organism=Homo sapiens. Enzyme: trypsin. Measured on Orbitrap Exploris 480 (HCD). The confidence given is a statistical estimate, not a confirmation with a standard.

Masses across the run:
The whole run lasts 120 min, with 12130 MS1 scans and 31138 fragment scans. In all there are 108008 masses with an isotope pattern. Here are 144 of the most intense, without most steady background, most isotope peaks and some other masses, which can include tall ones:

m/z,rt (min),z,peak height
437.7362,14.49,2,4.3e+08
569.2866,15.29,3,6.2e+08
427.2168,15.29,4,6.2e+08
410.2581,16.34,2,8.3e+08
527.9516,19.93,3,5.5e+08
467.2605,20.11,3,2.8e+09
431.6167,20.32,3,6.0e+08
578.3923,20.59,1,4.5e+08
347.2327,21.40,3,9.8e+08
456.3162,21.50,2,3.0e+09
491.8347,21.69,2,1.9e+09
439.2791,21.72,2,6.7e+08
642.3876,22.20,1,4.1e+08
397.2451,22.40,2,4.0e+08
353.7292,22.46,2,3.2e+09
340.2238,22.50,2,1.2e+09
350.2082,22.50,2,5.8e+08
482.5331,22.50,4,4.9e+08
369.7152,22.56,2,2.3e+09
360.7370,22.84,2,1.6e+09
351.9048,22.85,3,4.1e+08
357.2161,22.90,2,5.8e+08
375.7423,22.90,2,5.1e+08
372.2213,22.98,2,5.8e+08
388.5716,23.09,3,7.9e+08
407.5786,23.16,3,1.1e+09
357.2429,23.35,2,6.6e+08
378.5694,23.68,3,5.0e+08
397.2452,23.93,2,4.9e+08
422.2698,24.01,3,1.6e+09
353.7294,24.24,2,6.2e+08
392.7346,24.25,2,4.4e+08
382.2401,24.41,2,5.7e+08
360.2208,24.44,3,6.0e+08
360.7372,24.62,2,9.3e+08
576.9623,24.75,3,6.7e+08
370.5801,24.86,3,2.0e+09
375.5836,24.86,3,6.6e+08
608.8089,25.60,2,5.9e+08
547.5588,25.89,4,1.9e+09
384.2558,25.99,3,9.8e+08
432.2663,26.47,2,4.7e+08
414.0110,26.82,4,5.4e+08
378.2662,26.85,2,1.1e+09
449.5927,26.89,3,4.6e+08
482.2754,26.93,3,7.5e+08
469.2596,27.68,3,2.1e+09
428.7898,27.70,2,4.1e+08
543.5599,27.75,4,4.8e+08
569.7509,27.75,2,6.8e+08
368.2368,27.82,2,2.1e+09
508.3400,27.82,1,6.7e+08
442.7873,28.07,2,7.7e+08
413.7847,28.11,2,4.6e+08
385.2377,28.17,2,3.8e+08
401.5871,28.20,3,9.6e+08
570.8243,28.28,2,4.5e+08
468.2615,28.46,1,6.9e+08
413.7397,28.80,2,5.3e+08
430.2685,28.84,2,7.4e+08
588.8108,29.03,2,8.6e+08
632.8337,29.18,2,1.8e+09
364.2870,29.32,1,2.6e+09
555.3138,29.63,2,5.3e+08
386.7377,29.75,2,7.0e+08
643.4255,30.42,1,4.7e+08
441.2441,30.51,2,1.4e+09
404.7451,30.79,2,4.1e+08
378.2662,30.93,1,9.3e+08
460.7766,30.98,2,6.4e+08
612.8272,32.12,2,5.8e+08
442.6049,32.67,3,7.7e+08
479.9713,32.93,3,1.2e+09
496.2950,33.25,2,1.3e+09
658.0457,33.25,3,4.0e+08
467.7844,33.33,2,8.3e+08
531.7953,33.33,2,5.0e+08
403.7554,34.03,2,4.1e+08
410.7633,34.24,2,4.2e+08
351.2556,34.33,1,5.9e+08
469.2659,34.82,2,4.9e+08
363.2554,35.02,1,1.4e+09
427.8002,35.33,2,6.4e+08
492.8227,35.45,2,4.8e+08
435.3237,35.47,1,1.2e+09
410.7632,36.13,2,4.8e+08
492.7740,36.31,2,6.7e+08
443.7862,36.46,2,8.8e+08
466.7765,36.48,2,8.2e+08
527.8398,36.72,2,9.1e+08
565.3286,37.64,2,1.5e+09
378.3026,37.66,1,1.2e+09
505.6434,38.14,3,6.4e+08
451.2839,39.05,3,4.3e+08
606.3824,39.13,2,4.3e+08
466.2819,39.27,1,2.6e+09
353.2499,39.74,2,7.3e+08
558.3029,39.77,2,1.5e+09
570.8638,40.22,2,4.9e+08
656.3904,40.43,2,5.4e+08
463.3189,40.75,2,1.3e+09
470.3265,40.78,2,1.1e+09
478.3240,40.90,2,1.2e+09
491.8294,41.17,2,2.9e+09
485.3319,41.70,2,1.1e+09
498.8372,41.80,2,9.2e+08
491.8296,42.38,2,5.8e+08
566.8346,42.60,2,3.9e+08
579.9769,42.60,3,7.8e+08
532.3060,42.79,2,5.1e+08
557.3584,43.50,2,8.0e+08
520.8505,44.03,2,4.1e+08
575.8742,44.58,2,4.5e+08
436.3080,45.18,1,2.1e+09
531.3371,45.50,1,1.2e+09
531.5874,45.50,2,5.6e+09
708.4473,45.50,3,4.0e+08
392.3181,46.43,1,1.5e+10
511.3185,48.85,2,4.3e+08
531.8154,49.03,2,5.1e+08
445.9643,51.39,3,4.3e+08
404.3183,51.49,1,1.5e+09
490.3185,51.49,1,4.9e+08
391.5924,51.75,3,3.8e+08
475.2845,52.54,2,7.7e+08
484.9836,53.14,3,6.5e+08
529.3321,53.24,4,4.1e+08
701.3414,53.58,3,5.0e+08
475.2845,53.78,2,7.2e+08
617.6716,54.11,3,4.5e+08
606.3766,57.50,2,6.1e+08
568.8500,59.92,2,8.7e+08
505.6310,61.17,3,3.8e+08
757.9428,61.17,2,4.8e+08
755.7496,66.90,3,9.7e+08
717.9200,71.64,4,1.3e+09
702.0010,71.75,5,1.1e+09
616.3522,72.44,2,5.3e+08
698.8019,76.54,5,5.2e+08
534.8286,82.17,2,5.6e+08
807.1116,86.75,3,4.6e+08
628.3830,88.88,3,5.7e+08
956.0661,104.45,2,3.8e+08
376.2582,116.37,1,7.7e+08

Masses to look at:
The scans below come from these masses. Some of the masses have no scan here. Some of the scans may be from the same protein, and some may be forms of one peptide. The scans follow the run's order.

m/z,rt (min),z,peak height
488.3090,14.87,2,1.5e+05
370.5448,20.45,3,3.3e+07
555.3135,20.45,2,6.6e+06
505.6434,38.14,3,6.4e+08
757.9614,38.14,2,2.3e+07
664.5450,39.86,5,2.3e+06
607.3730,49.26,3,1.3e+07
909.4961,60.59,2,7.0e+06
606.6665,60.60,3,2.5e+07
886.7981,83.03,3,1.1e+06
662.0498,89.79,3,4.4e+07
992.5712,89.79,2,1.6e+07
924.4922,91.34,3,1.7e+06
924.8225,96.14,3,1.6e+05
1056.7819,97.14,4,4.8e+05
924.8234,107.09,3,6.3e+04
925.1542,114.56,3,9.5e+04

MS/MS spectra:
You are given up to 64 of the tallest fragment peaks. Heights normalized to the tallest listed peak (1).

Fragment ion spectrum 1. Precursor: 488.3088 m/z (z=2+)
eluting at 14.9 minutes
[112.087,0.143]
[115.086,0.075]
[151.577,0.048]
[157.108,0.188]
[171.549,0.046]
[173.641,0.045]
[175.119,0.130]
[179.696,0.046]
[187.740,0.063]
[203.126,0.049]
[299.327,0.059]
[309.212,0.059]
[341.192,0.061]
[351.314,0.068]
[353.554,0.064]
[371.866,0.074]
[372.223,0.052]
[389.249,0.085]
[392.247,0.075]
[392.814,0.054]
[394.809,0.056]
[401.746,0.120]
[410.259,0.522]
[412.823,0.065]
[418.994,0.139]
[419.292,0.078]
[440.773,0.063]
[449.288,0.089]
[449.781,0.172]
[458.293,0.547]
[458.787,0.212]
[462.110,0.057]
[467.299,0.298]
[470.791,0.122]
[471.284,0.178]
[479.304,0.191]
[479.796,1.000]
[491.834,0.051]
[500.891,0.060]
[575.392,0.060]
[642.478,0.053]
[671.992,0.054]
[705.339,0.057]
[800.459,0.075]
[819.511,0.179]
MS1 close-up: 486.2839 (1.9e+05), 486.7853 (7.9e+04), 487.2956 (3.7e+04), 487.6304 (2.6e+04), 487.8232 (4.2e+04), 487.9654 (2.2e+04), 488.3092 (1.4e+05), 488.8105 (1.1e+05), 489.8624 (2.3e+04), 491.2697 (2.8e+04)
What it could be: unknown

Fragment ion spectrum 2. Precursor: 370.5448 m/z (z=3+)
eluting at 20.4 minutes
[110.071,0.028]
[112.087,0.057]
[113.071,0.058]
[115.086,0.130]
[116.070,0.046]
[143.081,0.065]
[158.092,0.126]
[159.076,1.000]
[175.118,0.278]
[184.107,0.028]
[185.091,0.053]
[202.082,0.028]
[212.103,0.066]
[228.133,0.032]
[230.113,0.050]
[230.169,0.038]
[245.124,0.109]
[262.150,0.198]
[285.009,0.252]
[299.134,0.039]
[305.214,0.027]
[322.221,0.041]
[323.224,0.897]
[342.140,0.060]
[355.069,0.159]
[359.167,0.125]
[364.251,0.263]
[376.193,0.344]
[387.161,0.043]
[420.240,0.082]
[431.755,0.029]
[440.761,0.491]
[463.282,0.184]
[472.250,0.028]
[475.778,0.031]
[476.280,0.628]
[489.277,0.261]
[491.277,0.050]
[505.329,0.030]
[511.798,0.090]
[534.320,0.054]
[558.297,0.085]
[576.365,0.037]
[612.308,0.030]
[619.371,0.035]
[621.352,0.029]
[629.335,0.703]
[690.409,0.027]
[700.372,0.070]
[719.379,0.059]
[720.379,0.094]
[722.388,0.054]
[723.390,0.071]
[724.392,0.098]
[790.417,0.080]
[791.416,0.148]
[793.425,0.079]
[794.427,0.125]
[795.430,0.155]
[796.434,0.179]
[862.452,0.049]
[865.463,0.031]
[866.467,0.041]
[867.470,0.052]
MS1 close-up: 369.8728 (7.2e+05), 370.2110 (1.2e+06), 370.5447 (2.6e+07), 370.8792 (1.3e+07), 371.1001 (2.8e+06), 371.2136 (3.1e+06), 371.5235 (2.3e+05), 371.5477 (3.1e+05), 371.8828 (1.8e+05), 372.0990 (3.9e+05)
What it could be:
1. [+304.2071]-SAASLNSR (0.99)
Source protein: Serine protease 1 (PRSS1, P00760, Bos taurus), a common contaminant
Interpreted peaks:
* 112.087 = imm(R-NH3)
* 158.092 = y1-NH3
* 175.118 = y1
* 212.103 = int AAS-H2O
* 230.113 = int AAS
* 245.124 = y2-NH3
* 262.150 = y2
* 305.214 = intact tag
* 359.167 = y3-NH3
* 364.251 = a1
* 376.193 = y3
* 463.282 = b2
* 472.250 = y4-NH3
* 489.277 = y4
* 534.320 = b3
* 558.297 = y5-H2O
* 621.352 = b4
* 629.335 = y6-H2O
* 700.372 = y7-H2O

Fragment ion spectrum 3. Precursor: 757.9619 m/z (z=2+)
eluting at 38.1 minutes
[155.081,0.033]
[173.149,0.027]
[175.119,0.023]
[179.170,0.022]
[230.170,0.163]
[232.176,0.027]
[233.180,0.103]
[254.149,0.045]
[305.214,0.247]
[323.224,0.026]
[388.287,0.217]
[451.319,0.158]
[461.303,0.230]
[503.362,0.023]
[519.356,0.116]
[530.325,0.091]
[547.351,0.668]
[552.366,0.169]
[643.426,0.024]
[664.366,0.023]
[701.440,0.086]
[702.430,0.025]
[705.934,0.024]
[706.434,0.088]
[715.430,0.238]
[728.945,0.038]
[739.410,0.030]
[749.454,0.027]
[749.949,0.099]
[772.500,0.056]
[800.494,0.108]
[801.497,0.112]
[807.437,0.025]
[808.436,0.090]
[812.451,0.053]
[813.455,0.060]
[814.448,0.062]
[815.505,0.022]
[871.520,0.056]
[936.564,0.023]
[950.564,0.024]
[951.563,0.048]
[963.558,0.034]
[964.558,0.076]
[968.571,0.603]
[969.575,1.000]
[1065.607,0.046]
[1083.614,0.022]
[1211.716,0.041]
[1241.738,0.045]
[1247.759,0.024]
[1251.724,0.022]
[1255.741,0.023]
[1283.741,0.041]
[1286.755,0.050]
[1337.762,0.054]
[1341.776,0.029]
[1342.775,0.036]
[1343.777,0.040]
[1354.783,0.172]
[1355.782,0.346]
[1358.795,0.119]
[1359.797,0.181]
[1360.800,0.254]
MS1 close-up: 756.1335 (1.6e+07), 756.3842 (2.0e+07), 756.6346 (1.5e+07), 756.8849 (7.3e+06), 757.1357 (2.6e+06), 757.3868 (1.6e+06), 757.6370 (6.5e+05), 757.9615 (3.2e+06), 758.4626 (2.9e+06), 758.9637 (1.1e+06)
What it could be:
1. NK[+304.2071]PGVYTK[+304.2071] (0.99)
Source protein: Serine protease 1 (PRSS1, P00760, Bos taurus) (or a close relative), a common contaminant
Interpreted peaks:
* 254.149 = int PGV
* 305.214 = intact tag
* 451.319 = y1
* 519.356 = a2
* 530.325 = b2-NH3
* 547.351 = b2
* 552.366 = y2
* 715.430 = y3
* 749.454 = parent-NH3++
* 772.500 = a5
* 800.494 = b5
* 801.497 = b5 isotope
* 871.520 = y5
* 950.564 = y6-H2O
* 963.558 = b6
* 968.571 = y6

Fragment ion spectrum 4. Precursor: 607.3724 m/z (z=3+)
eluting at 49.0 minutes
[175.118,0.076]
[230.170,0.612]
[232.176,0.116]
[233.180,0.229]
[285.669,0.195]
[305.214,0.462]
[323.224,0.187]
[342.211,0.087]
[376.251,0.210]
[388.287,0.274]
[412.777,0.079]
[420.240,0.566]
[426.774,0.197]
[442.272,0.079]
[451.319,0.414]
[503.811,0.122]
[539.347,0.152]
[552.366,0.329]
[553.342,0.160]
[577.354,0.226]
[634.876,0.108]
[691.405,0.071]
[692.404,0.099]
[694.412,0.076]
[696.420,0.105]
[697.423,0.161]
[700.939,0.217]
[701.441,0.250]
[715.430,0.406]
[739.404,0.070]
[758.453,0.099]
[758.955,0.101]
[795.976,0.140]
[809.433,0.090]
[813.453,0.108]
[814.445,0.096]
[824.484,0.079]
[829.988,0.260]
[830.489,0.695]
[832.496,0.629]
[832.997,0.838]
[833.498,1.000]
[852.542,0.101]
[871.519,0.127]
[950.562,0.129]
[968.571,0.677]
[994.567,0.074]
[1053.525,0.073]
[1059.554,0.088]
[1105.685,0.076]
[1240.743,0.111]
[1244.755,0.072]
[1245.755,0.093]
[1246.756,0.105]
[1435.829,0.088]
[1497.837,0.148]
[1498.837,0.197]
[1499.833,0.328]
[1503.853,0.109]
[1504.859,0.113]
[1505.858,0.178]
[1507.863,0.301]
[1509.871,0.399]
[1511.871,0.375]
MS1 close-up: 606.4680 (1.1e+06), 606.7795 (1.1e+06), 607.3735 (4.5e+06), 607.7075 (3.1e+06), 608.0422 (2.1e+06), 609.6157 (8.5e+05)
Against scan 3, the neutral mass is about 305.19 Da heavier. The peaks in common include scan 3's y1, y2, y3, y5 and y6. Moved by the same mass: scan 3's b2 to 852.542, b5 to 1105.685.
What it could be:
1. [+304.2071]-N[+0.9840]K[+304.2071]PGVYTK[+304.2071] (0.99)
Source protein: Serine protease 1 (PRSS1, P00760, Bos taurus) (or a close relative), a common contaminant
Interpreted peaks:
* 305.214 = intact tag
* 420.240 = b1
* 426.774 = b2++
* 451.319 = y1
* 503.811 = b4++
* 552.366 = y2
* 553.342 = b5++
* 634.876 = b6++
* 697.423 = y3-H2O
* 700.939 = y7++
* 701.441 = y7++ isotope
* 715.430 = y3
* 852.542 = b2
* 871.519 = y5
* 950.562 = y6-H2O
* 968.571 = y6
* 1105.685 = b5

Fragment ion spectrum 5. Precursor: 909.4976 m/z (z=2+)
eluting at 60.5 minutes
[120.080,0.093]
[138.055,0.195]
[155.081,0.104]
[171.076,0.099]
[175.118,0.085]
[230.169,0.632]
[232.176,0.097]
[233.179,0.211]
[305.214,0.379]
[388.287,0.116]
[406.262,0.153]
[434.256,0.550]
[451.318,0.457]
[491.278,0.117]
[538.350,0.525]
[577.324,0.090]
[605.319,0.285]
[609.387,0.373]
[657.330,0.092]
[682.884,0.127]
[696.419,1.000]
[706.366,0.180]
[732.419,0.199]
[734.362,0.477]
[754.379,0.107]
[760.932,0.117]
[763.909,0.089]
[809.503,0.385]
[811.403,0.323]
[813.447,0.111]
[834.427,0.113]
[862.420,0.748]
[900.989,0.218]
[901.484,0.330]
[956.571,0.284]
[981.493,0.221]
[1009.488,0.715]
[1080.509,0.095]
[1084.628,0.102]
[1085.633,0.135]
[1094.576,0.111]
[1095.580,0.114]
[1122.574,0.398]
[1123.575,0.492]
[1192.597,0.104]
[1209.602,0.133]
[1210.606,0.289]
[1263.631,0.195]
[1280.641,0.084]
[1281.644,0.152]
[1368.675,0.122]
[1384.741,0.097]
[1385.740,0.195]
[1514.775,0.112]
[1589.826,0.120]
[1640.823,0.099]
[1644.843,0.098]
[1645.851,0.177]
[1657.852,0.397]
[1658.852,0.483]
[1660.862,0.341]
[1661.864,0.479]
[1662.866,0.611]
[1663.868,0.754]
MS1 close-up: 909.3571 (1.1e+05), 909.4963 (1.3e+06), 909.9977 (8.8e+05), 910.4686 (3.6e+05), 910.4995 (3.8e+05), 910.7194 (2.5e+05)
What it could be:
1. [+304.2071]-EGNEQFISASK[+304.2071] (0.99)
Source protein: Serine protease 1 (PRSS1, P00760, Bos taurus), a common contaminant
Interpreted peaks:
* 120.080 = imm(F)
* 305.214 = intact tag
* 406.262 = a1
* 434.256 = b1
* 451.318 = y1
* 491.278 = b2
* 538.350 = y2
* 577.324 = a3
* 605.319 = b3
* 609.387 = y3
* 696.419 = y4
* 706.366 = a4
* 734.362 = b4
* 809.503 = y5
* 834.427 = a5
* 862.420 = b5
* 900.989 = parent-NH3++
* 901.484 = parent-NH3++ isotope
* 956.571 = y6
* 981.493 = a6
* 1009.488 = b6
* 1084.628 = y7
* 1085.633 = y7 isotope
* 1094.576 = a7
* 1095.580 = a7 isotope
* 1122.574 = b7
* 1123.575 = b7 isotope
* 1209.602 = b8
* 1280.641 = b9
* 1384.741 = y10

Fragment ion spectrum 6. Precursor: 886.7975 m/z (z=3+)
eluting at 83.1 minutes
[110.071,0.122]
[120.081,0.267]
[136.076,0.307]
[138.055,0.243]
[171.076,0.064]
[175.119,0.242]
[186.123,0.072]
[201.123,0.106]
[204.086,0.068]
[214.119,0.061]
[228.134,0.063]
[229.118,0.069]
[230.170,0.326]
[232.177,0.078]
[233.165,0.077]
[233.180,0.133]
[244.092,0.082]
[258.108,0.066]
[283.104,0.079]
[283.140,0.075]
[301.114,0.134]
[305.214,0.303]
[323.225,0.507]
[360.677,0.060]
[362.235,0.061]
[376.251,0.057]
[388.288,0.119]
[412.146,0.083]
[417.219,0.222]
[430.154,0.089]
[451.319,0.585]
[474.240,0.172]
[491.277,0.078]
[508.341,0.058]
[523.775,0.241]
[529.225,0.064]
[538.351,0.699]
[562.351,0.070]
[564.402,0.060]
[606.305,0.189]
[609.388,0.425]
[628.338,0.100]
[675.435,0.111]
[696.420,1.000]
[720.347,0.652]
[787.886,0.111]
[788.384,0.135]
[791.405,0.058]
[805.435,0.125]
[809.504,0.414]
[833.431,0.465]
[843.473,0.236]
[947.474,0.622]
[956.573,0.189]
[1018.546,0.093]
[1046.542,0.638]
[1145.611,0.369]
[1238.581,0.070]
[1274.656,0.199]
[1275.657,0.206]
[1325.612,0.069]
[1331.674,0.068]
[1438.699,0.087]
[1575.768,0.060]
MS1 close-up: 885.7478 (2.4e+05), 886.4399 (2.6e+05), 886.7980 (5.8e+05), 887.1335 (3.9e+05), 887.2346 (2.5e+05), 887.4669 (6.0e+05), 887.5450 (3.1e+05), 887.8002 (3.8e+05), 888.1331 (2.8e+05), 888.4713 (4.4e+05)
Against scan 5, the neutral mass is about 840.39 Da heavier. Recurring here: scan 5's y1, y2, y3, y4, y5 and y6. Shifted by that mass: scan 5's b1 to 1274.656 (b9 here), b2 to 1331.674 (b10 here).
What it could be:
1. [+304.2071]-GEDNINVVEGNEQFISASK[+304.2071] (0.99)
Source protein: Serine protease 1 (PRSS1, P00760, Bos taurus), a common contaminant
Interpreted peaks:
* 120.081 = imm(F)
* 186.123 = int NV-CO
* 201.123 = int IS
* 214.119 = int NV
* 228.134 = int NI
* 229.118 = int VE
* 244.092 = int NE
* 258.108 = int EQ
* 283.104 = int EGN-H2O
* 301.114 = int EGN
* 305.214 = intact tag
* 362.235 = b1
* 430.154 = int EGNE
* 451.319 = y1
* 491.277 = b2
* 538.351 = y2
* 606.305 = b3
* 609.388 = y3
* 696.420 = y4
* 720.347 = b4
* 805.435 = a5
* 809.504 = y5
* 833.431 = b5
* 947.474 = b6
* 956.573 = y6
* 1018.546 = a7
* 1046.542 = b7
* 1145.611 = b8
* 1274.656 = b9
* 1275.657 = b9 isotope
* 1331.674 = b10

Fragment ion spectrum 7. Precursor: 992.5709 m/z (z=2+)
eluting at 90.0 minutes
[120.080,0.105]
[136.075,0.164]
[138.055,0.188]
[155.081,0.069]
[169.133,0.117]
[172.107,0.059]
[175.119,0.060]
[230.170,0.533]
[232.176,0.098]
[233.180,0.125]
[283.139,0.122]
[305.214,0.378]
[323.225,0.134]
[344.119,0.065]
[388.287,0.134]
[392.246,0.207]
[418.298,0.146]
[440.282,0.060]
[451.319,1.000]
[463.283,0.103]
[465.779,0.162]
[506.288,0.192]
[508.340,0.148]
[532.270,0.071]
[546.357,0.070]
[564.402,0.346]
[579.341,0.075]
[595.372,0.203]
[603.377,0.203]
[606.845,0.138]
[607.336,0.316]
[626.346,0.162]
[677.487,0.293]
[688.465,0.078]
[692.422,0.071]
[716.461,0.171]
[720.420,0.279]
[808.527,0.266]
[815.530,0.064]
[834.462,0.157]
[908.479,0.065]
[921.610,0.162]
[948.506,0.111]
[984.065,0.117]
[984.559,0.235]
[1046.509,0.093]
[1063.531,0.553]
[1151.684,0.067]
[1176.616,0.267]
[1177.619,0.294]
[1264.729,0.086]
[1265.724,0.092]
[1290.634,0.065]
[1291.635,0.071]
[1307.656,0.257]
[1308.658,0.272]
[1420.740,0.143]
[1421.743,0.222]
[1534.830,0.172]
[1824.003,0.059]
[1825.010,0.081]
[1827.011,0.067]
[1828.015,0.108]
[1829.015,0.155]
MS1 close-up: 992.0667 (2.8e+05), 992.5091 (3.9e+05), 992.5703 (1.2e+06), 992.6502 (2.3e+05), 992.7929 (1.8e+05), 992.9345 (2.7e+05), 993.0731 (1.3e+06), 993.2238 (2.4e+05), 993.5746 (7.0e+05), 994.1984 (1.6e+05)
What it could be:
1. [+304.2071]-SNTLNNDIMLIK[+304.2071] (0.99)
Source protein: Serine protease 1 (PRSS1, P00760, Bos taurus), a common contaminant
Interpreted peaks:
* 305.214 = intact tag
* 344.119 = int NND
* 392.246 = b1
* 451.319 = y1
* 506.288 = b2
* 564.402 = y2
* 579.341 = a3
* 607.336 = b3
* 677.487 = y3
* 692.422 = a4
* 720.420 = b4
* 808.527 = y4
* 834.462 = b5
* 921.610 = y5
* 948.506 = b6
* 984.065 = parent-NH3++
* 984.559 = parent-NH3++ isotope
* 1046.509 = b7-NH3
* 1063.531 = b7
* 1176.616 = b8
* 1177.619 = b8 isotope
* 1264.729 = y8
* 1265.724 = y8 isotope
* 1290.634 = b9-NH3
* 1291.635 = b9-NH3 isotope
* 1307.656 = b9
* 1308.658 = b9 isotope
* 1420.740 = b10
* 1421.743 = b10 isotope

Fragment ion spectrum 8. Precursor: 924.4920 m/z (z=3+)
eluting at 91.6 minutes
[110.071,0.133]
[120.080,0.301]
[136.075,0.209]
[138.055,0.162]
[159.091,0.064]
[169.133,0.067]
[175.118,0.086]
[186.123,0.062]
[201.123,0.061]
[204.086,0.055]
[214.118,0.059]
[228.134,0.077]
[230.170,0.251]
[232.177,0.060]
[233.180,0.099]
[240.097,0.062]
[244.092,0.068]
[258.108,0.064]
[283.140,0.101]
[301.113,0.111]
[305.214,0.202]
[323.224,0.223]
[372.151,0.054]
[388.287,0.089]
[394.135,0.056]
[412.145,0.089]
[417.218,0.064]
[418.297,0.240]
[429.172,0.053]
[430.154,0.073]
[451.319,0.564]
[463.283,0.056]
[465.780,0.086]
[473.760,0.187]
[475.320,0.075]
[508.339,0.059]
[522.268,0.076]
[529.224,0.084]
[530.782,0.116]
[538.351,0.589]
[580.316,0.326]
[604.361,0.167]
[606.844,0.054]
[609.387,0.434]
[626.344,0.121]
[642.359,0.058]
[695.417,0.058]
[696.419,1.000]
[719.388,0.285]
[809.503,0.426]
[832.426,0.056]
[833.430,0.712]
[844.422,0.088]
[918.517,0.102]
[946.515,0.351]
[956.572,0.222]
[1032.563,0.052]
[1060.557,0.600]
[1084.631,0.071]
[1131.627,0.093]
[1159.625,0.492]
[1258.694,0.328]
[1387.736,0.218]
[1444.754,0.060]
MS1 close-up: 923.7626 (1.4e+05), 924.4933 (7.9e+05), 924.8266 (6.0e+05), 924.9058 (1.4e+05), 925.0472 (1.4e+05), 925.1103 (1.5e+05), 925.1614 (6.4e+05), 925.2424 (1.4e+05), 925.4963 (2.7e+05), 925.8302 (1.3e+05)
Compared with scan 6, this peptide measures about 113.08 Da heavier. The peaks in common include scan 6's y1, y2, y3, y4, y5 and y6. Moved by the same mass: scan 6's b1 to 475.320 (b2 here), b2 to 604.361 (b3 here), b3 to 719.388 (b4 here), b4 to 833.430 (b5 here), b5 to 946.515 (b6 here).
What it could be:
1. [+304.2071]-LGEDNINVVEGNEQFISASK[+304.2071] (0.99)
Source protein: Serine protease 1 (PRSS1, P00760, Bos taurus), a common contaminant
Interpreted peaks:
* 120.080 = imm(F)
* 186.123 = int NV-CO
* 201.123 = int IS
* 214.118 = int NV
* 228.134 = int NI
* 240.097 = int EQ-H2O
* 244.092 = int NE
* 258.108 = int EQ
* 301.113 = int EGN
* 305.214 = intact tag
* 372.151 = int NEQ
* 418.297 = b1
* 429.172 = int GNEQ
* 430.154 = int EGNE
* 451.319 = y1
* 475.320 = b2
* 538.351 = y2
* 604.361 = b3
* 609.387 = y3
* 696.419 = y4
* 719.388 = b4
* 809.503 = y5
* 833.430 = b5
* 918.517 = a6
* 946.515 = b6
* 956.572 = y6
* 1032.563 = a7
* 1060.557 = b7
* 1084.631 = y7
* 1131.627 = a8
* 1159.625 = b8
* 1258.694 = b9
* 1387.736 = b10
* 1444.754 = b11

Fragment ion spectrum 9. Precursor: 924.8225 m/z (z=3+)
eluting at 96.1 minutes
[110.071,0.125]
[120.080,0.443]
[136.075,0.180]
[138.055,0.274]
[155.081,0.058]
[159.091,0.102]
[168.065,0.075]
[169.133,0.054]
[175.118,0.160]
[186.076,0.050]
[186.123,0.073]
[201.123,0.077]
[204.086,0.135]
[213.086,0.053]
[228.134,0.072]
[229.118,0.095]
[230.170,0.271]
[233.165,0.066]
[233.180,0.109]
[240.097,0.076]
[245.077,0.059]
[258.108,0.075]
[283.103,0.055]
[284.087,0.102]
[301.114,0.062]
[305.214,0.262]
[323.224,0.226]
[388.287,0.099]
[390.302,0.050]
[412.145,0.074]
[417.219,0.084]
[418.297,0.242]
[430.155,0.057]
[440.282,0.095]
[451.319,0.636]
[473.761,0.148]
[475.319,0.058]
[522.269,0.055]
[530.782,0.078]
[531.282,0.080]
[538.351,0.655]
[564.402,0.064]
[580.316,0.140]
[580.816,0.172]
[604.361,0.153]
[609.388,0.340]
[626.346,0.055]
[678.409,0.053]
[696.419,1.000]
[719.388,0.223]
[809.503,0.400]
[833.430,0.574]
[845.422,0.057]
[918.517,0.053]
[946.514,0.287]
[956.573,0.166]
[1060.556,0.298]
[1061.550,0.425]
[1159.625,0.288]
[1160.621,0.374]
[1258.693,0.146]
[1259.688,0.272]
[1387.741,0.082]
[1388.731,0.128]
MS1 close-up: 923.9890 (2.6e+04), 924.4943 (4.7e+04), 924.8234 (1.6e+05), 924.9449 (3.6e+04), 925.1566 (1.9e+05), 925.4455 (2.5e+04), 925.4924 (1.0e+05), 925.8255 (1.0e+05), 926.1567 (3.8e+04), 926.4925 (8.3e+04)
Relative to scan 8, the neutral mass is about 0.99 Da heavier. Shared peaks include that scan's b9, b10, y1, y2, y3, y4, y5 and y6.
What it could be:
1. [+304.2071]-LGEDNINVVEGN[+0.9840]EQFISASK[+304.2071] (0.70)
2. [+304.2071]-LGEDNINVVEGNEQ[+0.9840]FISASK[+304.2071] (0.20)
3. [+304.2071]-LGEDNINVVEGNEQFISASK[+304.2071] selected as M+1 (0.05)
Source protein: Serine protease 1 (PRSS1, P00760, Bos taurus), a common contaminant
Interpreted peaks, assuming the first:
* 120.080 = imm(F)
* 201.123 = int IS
* 228.134 = int NI
* 229.118 = int VE
* 240.097 = int EQ-H2O
* 245.077 = int ED
* 258.108 = int EQ
* 305.214 = intact tag
* 390.302 = a1
* 418.297 = b1
* 430.155 = int GN[+0.9840]EQ
* 451.319 = y1
* 475.319 = b2
* 538.351 = y2
* 604.361 = b3
* 609.388 = y3
* 678.409 = y4-H2O
* 696.419 = y4
* 719.388 = b4
* 809.503 = y5
* 833.430 = b5
* 918.517 = a6
* 946.514 = b6
* 956.573 = y6
* 1060.556 = b7
* 1159.625 = b8
* 1160.621 = b8 isotope
* 1258.693 = b9
* 1387.741 = b10

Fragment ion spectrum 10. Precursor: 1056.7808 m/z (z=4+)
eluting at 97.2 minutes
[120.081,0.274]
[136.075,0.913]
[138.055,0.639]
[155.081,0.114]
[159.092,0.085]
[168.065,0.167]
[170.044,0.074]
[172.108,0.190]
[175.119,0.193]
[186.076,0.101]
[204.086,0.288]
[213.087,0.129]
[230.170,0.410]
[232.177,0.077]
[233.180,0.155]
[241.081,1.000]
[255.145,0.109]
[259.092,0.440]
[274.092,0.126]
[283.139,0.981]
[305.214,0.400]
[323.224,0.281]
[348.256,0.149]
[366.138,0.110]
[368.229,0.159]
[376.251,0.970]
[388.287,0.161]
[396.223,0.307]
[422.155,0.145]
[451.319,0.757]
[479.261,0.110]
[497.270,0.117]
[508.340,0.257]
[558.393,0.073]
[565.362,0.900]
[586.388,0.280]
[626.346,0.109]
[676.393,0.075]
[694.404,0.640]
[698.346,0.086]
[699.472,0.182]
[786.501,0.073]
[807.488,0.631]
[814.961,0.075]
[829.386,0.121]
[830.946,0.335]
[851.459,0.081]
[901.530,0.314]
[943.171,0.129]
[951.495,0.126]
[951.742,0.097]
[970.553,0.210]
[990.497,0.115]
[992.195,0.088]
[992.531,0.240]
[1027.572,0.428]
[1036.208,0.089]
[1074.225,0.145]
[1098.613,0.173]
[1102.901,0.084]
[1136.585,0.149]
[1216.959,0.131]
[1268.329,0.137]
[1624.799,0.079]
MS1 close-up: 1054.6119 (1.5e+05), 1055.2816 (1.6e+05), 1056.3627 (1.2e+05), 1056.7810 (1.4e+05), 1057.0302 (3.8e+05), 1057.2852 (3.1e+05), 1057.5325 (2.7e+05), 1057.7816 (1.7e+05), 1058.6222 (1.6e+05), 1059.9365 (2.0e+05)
What it could be:
1. [+304.2071]-APILSDSSC[+57.0215]K[+304.2071]SAYPGQ[+0.9840]ITSN[+0.9840]MFC[+57.0215]AGYLEGGK[+304.2071] (0.70)
Source protein: Serine protease 1 (PRSS1, P00760, Bos taurus), a common contaminant, if the peptide is right
Interpreted peaks:
* 120.081 = imm(F)
* 136.075 = imm(Y)
* 155.081 = int PG
* 305.214 = intact tag
* 348.256 = a1
* 376.251 = b1
* 451.319 = y1
* 508.340 = y2
* 558.393 = a3
* 565.362 = y3
* 586.388 = b3
* 676.393 = y4-H2O
* 694.404 = y4
* 699.472 = b4
* 786.501 = b5
* 807.488 = y5
* 901.530 = b6
* 970.553 = y6
* 1027.572 = y7
* 1098.613 = y8
* 1136.585 = b16++

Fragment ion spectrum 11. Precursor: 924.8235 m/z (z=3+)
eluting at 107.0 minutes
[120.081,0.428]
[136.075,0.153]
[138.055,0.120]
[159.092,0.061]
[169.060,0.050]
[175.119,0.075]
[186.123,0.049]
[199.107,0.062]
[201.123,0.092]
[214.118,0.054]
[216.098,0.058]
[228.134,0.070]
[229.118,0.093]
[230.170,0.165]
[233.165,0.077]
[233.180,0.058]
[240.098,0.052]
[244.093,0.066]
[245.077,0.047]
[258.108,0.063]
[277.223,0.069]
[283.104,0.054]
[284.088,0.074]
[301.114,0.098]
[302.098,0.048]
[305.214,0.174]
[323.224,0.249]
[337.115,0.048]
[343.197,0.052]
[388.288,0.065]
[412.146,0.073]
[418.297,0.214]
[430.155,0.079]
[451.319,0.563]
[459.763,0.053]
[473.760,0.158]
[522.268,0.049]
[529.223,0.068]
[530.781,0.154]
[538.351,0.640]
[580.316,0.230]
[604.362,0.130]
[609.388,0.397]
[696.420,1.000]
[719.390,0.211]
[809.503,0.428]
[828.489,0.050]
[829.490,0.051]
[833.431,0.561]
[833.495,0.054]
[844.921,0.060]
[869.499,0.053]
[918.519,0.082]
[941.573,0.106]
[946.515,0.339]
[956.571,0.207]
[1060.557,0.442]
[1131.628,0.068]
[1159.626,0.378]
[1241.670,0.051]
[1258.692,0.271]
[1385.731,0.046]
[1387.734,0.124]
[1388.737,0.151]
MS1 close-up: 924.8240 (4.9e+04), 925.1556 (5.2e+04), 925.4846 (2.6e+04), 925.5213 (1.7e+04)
Relative to scan 8, the neutral mass is about 0.99 Da heavier. Recurring here: that scan's b9, b10, y1, y2, y3, y4, y5 and y6.
What it could be:
1. [+304.2071]-LGEDNINVVEGN[+0.9840]EQFISASK[+304.2071] (0.80)
2. [+304.2071]-LGEDNINVVEGNEQ[+0.9840]FISASK[+304.2071] (0.10)
3. [+304.2071]-LGEDNINVVEGNEQFISASK[+304.2071] selected as M+1 (0.05)
Source protein: Serine protease 1 (PRSS1, P00760, Bos taurus), a common contaminant
Interpreted peaks, assuming the first:
* 120.081 = imm(F)
* 186.123 = int NV-CO
* 201.123 = int IS
* 214.118 = int NV
* 228.134 = int NI
* 229.118 = int VE
* 240.098 = int EQ-H2O
* 245.077 = int ED
* 258.108 = int EQ
* 284.088 = int GED-H2O
* 302.098 = int GED
* 305.214 = intact tag
* 418.297 = b1
* 430.155 = int GN[+0.9840]EQ
* 451.319 = y1
* 538.351 = y2
* 604.362 = b3
* 609.388 = y3
* 696.420 = y4
* 719.390 = b4
* 809.503 = y5
* 833.431 = b5
* 918.519 = a6
* 946.515 = b6
* 956.571 = y6
* 1060.557 = b7
* 1131.628 = a8
* 1159.626 = b8
* 1241.670 = b9-NH3
* 1258.692 = b9
* 1385.731 = y10
* 1387.734 = b10
* 1388.737 = b10 isotope

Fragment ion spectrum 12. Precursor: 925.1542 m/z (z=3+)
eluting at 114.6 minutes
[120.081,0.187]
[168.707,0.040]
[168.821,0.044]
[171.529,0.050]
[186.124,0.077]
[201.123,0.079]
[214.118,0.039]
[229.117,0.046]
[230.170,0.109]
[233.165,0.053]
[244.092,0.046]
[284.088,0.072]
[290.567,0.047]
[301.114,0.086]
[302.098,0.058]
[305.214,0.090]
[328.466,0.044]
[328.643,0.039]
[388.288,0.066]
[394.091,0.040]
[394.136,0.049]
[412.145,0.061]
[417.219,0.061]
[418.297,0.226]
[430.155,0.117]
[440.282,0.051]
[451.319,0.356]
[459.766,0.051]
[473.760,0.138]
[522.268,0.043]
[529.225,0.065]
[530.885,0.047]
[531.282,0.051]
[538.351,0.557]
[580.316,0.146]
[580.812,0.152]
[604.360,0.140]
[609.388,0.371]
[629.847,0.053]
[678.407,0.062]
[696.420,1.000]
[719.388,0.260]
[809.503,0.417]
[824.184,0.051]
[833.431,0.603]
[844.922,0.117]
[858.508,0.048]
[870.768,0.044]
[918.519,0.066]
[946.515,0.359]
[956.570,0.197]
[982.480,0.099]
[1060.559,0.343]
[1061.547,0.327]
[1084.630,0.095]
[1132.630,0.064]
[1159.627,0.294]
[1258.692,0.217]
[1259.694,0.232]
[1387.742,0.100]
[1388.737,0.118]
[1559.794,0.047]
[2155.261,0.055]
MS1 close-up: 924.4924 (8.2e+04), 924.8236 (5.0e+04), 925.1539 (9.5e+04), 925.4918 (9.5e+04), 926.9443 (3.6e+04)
What it could be:
1. [+304.2071]-LGEDNINVVEGN[+0.9840]EQFISASK[+304.2071] selected as M+1 (0.90)
Source protein: Serine protease 1 (PRSS1, P00760, Bos taurus), a common contaminant
Interpreted peaks:
* 120.081 = imm(F)
* 186.124 = int NV-CO
* 201.123 = int IS
* 214.118 = int NV
* 229.117 = int VE
* 284.088 = int GED-H2O
* 302.098 = int GED
* 305.214 = intact tag
* 418.297 = b1
* 430.155 = int GN[+0.9840]EQ
* 451.319 = y1
* 538.351 = y2
* 604.360 = b3
* 609.388 = y3
* 678.407 = y4-H2O
* 696.420 = y4
* 719.388 = b4
* 809.503 = y5
* 833.431 = b5
* 918.519 = a6
* 946.515 = b6
* 956.570 = y6
* 1060.559 = b7
* 1084.630 = y7
* 1159.627 = b8
* 1258.692 = b9
* 1259.694 = b9 isotope
* 1387.742 = b10
* 1388.737 = b10 isotope
* 1559.794 = b12

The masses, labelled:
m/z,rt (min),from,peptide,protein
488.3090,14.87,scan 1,unknown,-
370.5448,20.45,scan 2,[+304.2071]-SAASLNSR,"PRSS1 of Bos taurus, a contaminant"
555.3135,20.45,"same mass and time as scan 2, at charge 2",[+304.2071]-SAASLNSR,"PRSS1 of Bos taurus, a contaminant"
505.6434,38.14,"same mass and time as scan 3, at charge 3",NK[+304.2071]PGVYTK[+304.2071],"PRSS1 of Bos taurus (or a close relative), a contaminant"
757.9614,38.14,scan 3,NK[+304.2071]PGVYTK[+304.2071],"PRSS1 of Bos taurus (or a close relative), a contaminant"
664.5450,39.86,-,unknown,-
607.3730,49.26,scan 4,[+304.2071]-N[+0.9840]K[+304.2071]PGVYTK[+304.2071],"PRSS1 of Bos taurus (or a close relative), a contaminant"
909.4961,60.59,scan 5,[+304.2071]-EGNEQFISASK[+304.2071],"PRSS1 of Bos taurus, a contaminant"
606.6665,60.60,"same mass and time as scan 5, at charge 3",[+304.2071]-EGNEQFISASK[+304.2071],"PRSS1 of Bos taurus, a contaminant"
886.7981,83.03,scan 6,[+304.2071]-GEDNINVVEGNEQFISASK[+304.2071],"PRSS1 of Bos taurus, a contaminant"
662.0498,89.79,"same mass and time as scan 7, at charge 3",[+304.2071]-SNTLNNDIMLIK[+304.2071],"PRSS1 of Bos taurus, a contaminant"
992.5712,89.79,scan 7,[+304.2071]-SNTLNNDIMLIK[+304.2071],"PRSS1 of Bos taurus, a contaminant"
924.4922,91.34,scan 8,[+304.2071]-LGEDNINVVEGNEQFISASK[+304.2071],"PRSS1 of Bos taurus, a contaminant"
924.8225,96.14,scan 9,[+304.2071]-LGEDNINVVEGN[+0.9840]EQFISASK[+304.2071] (modification uncertain),"PRSS1 of Bos taurus, a contaminant"
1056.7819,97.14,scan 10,[+304.2071]-APILSDSSC[+57.0215]K[+304.2071]SAYPGQ[+0.9840]ITSN[+0.9840]MFC[+57.0215]AGYLEGGK[+304.2071] (uncertain),"PRSS1 of Bos taurus, a contaminant, if the peptide is right"
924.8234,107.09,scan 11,[+304.2071]-LGEDNINVVEGN[+0.9840]EQFISASK[+304.2071] (modification uncertain),"PRSS1 of Bos taurus, a contaminant"
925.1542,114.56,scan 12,[+304.2071]-LGEDNINVVEGN[+0.9840]EQFISASK[+304.2071] selected as M+1,"PRSS1 of Bos taurus, a contaminant"

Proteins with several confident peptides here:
- Scans 2, 3, 4, 5, 6, 7, 8, 9, 11 and 12: 6 peptides of Serine protease 1 (PRSS1, P00760, Bos taurus), a common contaminant. These scans cover residues 73-92, 101-112, 115-122 and 224-231 of its 246 residues. 1 of the peptides could also come from a close relative. Scan 10 may belong here too.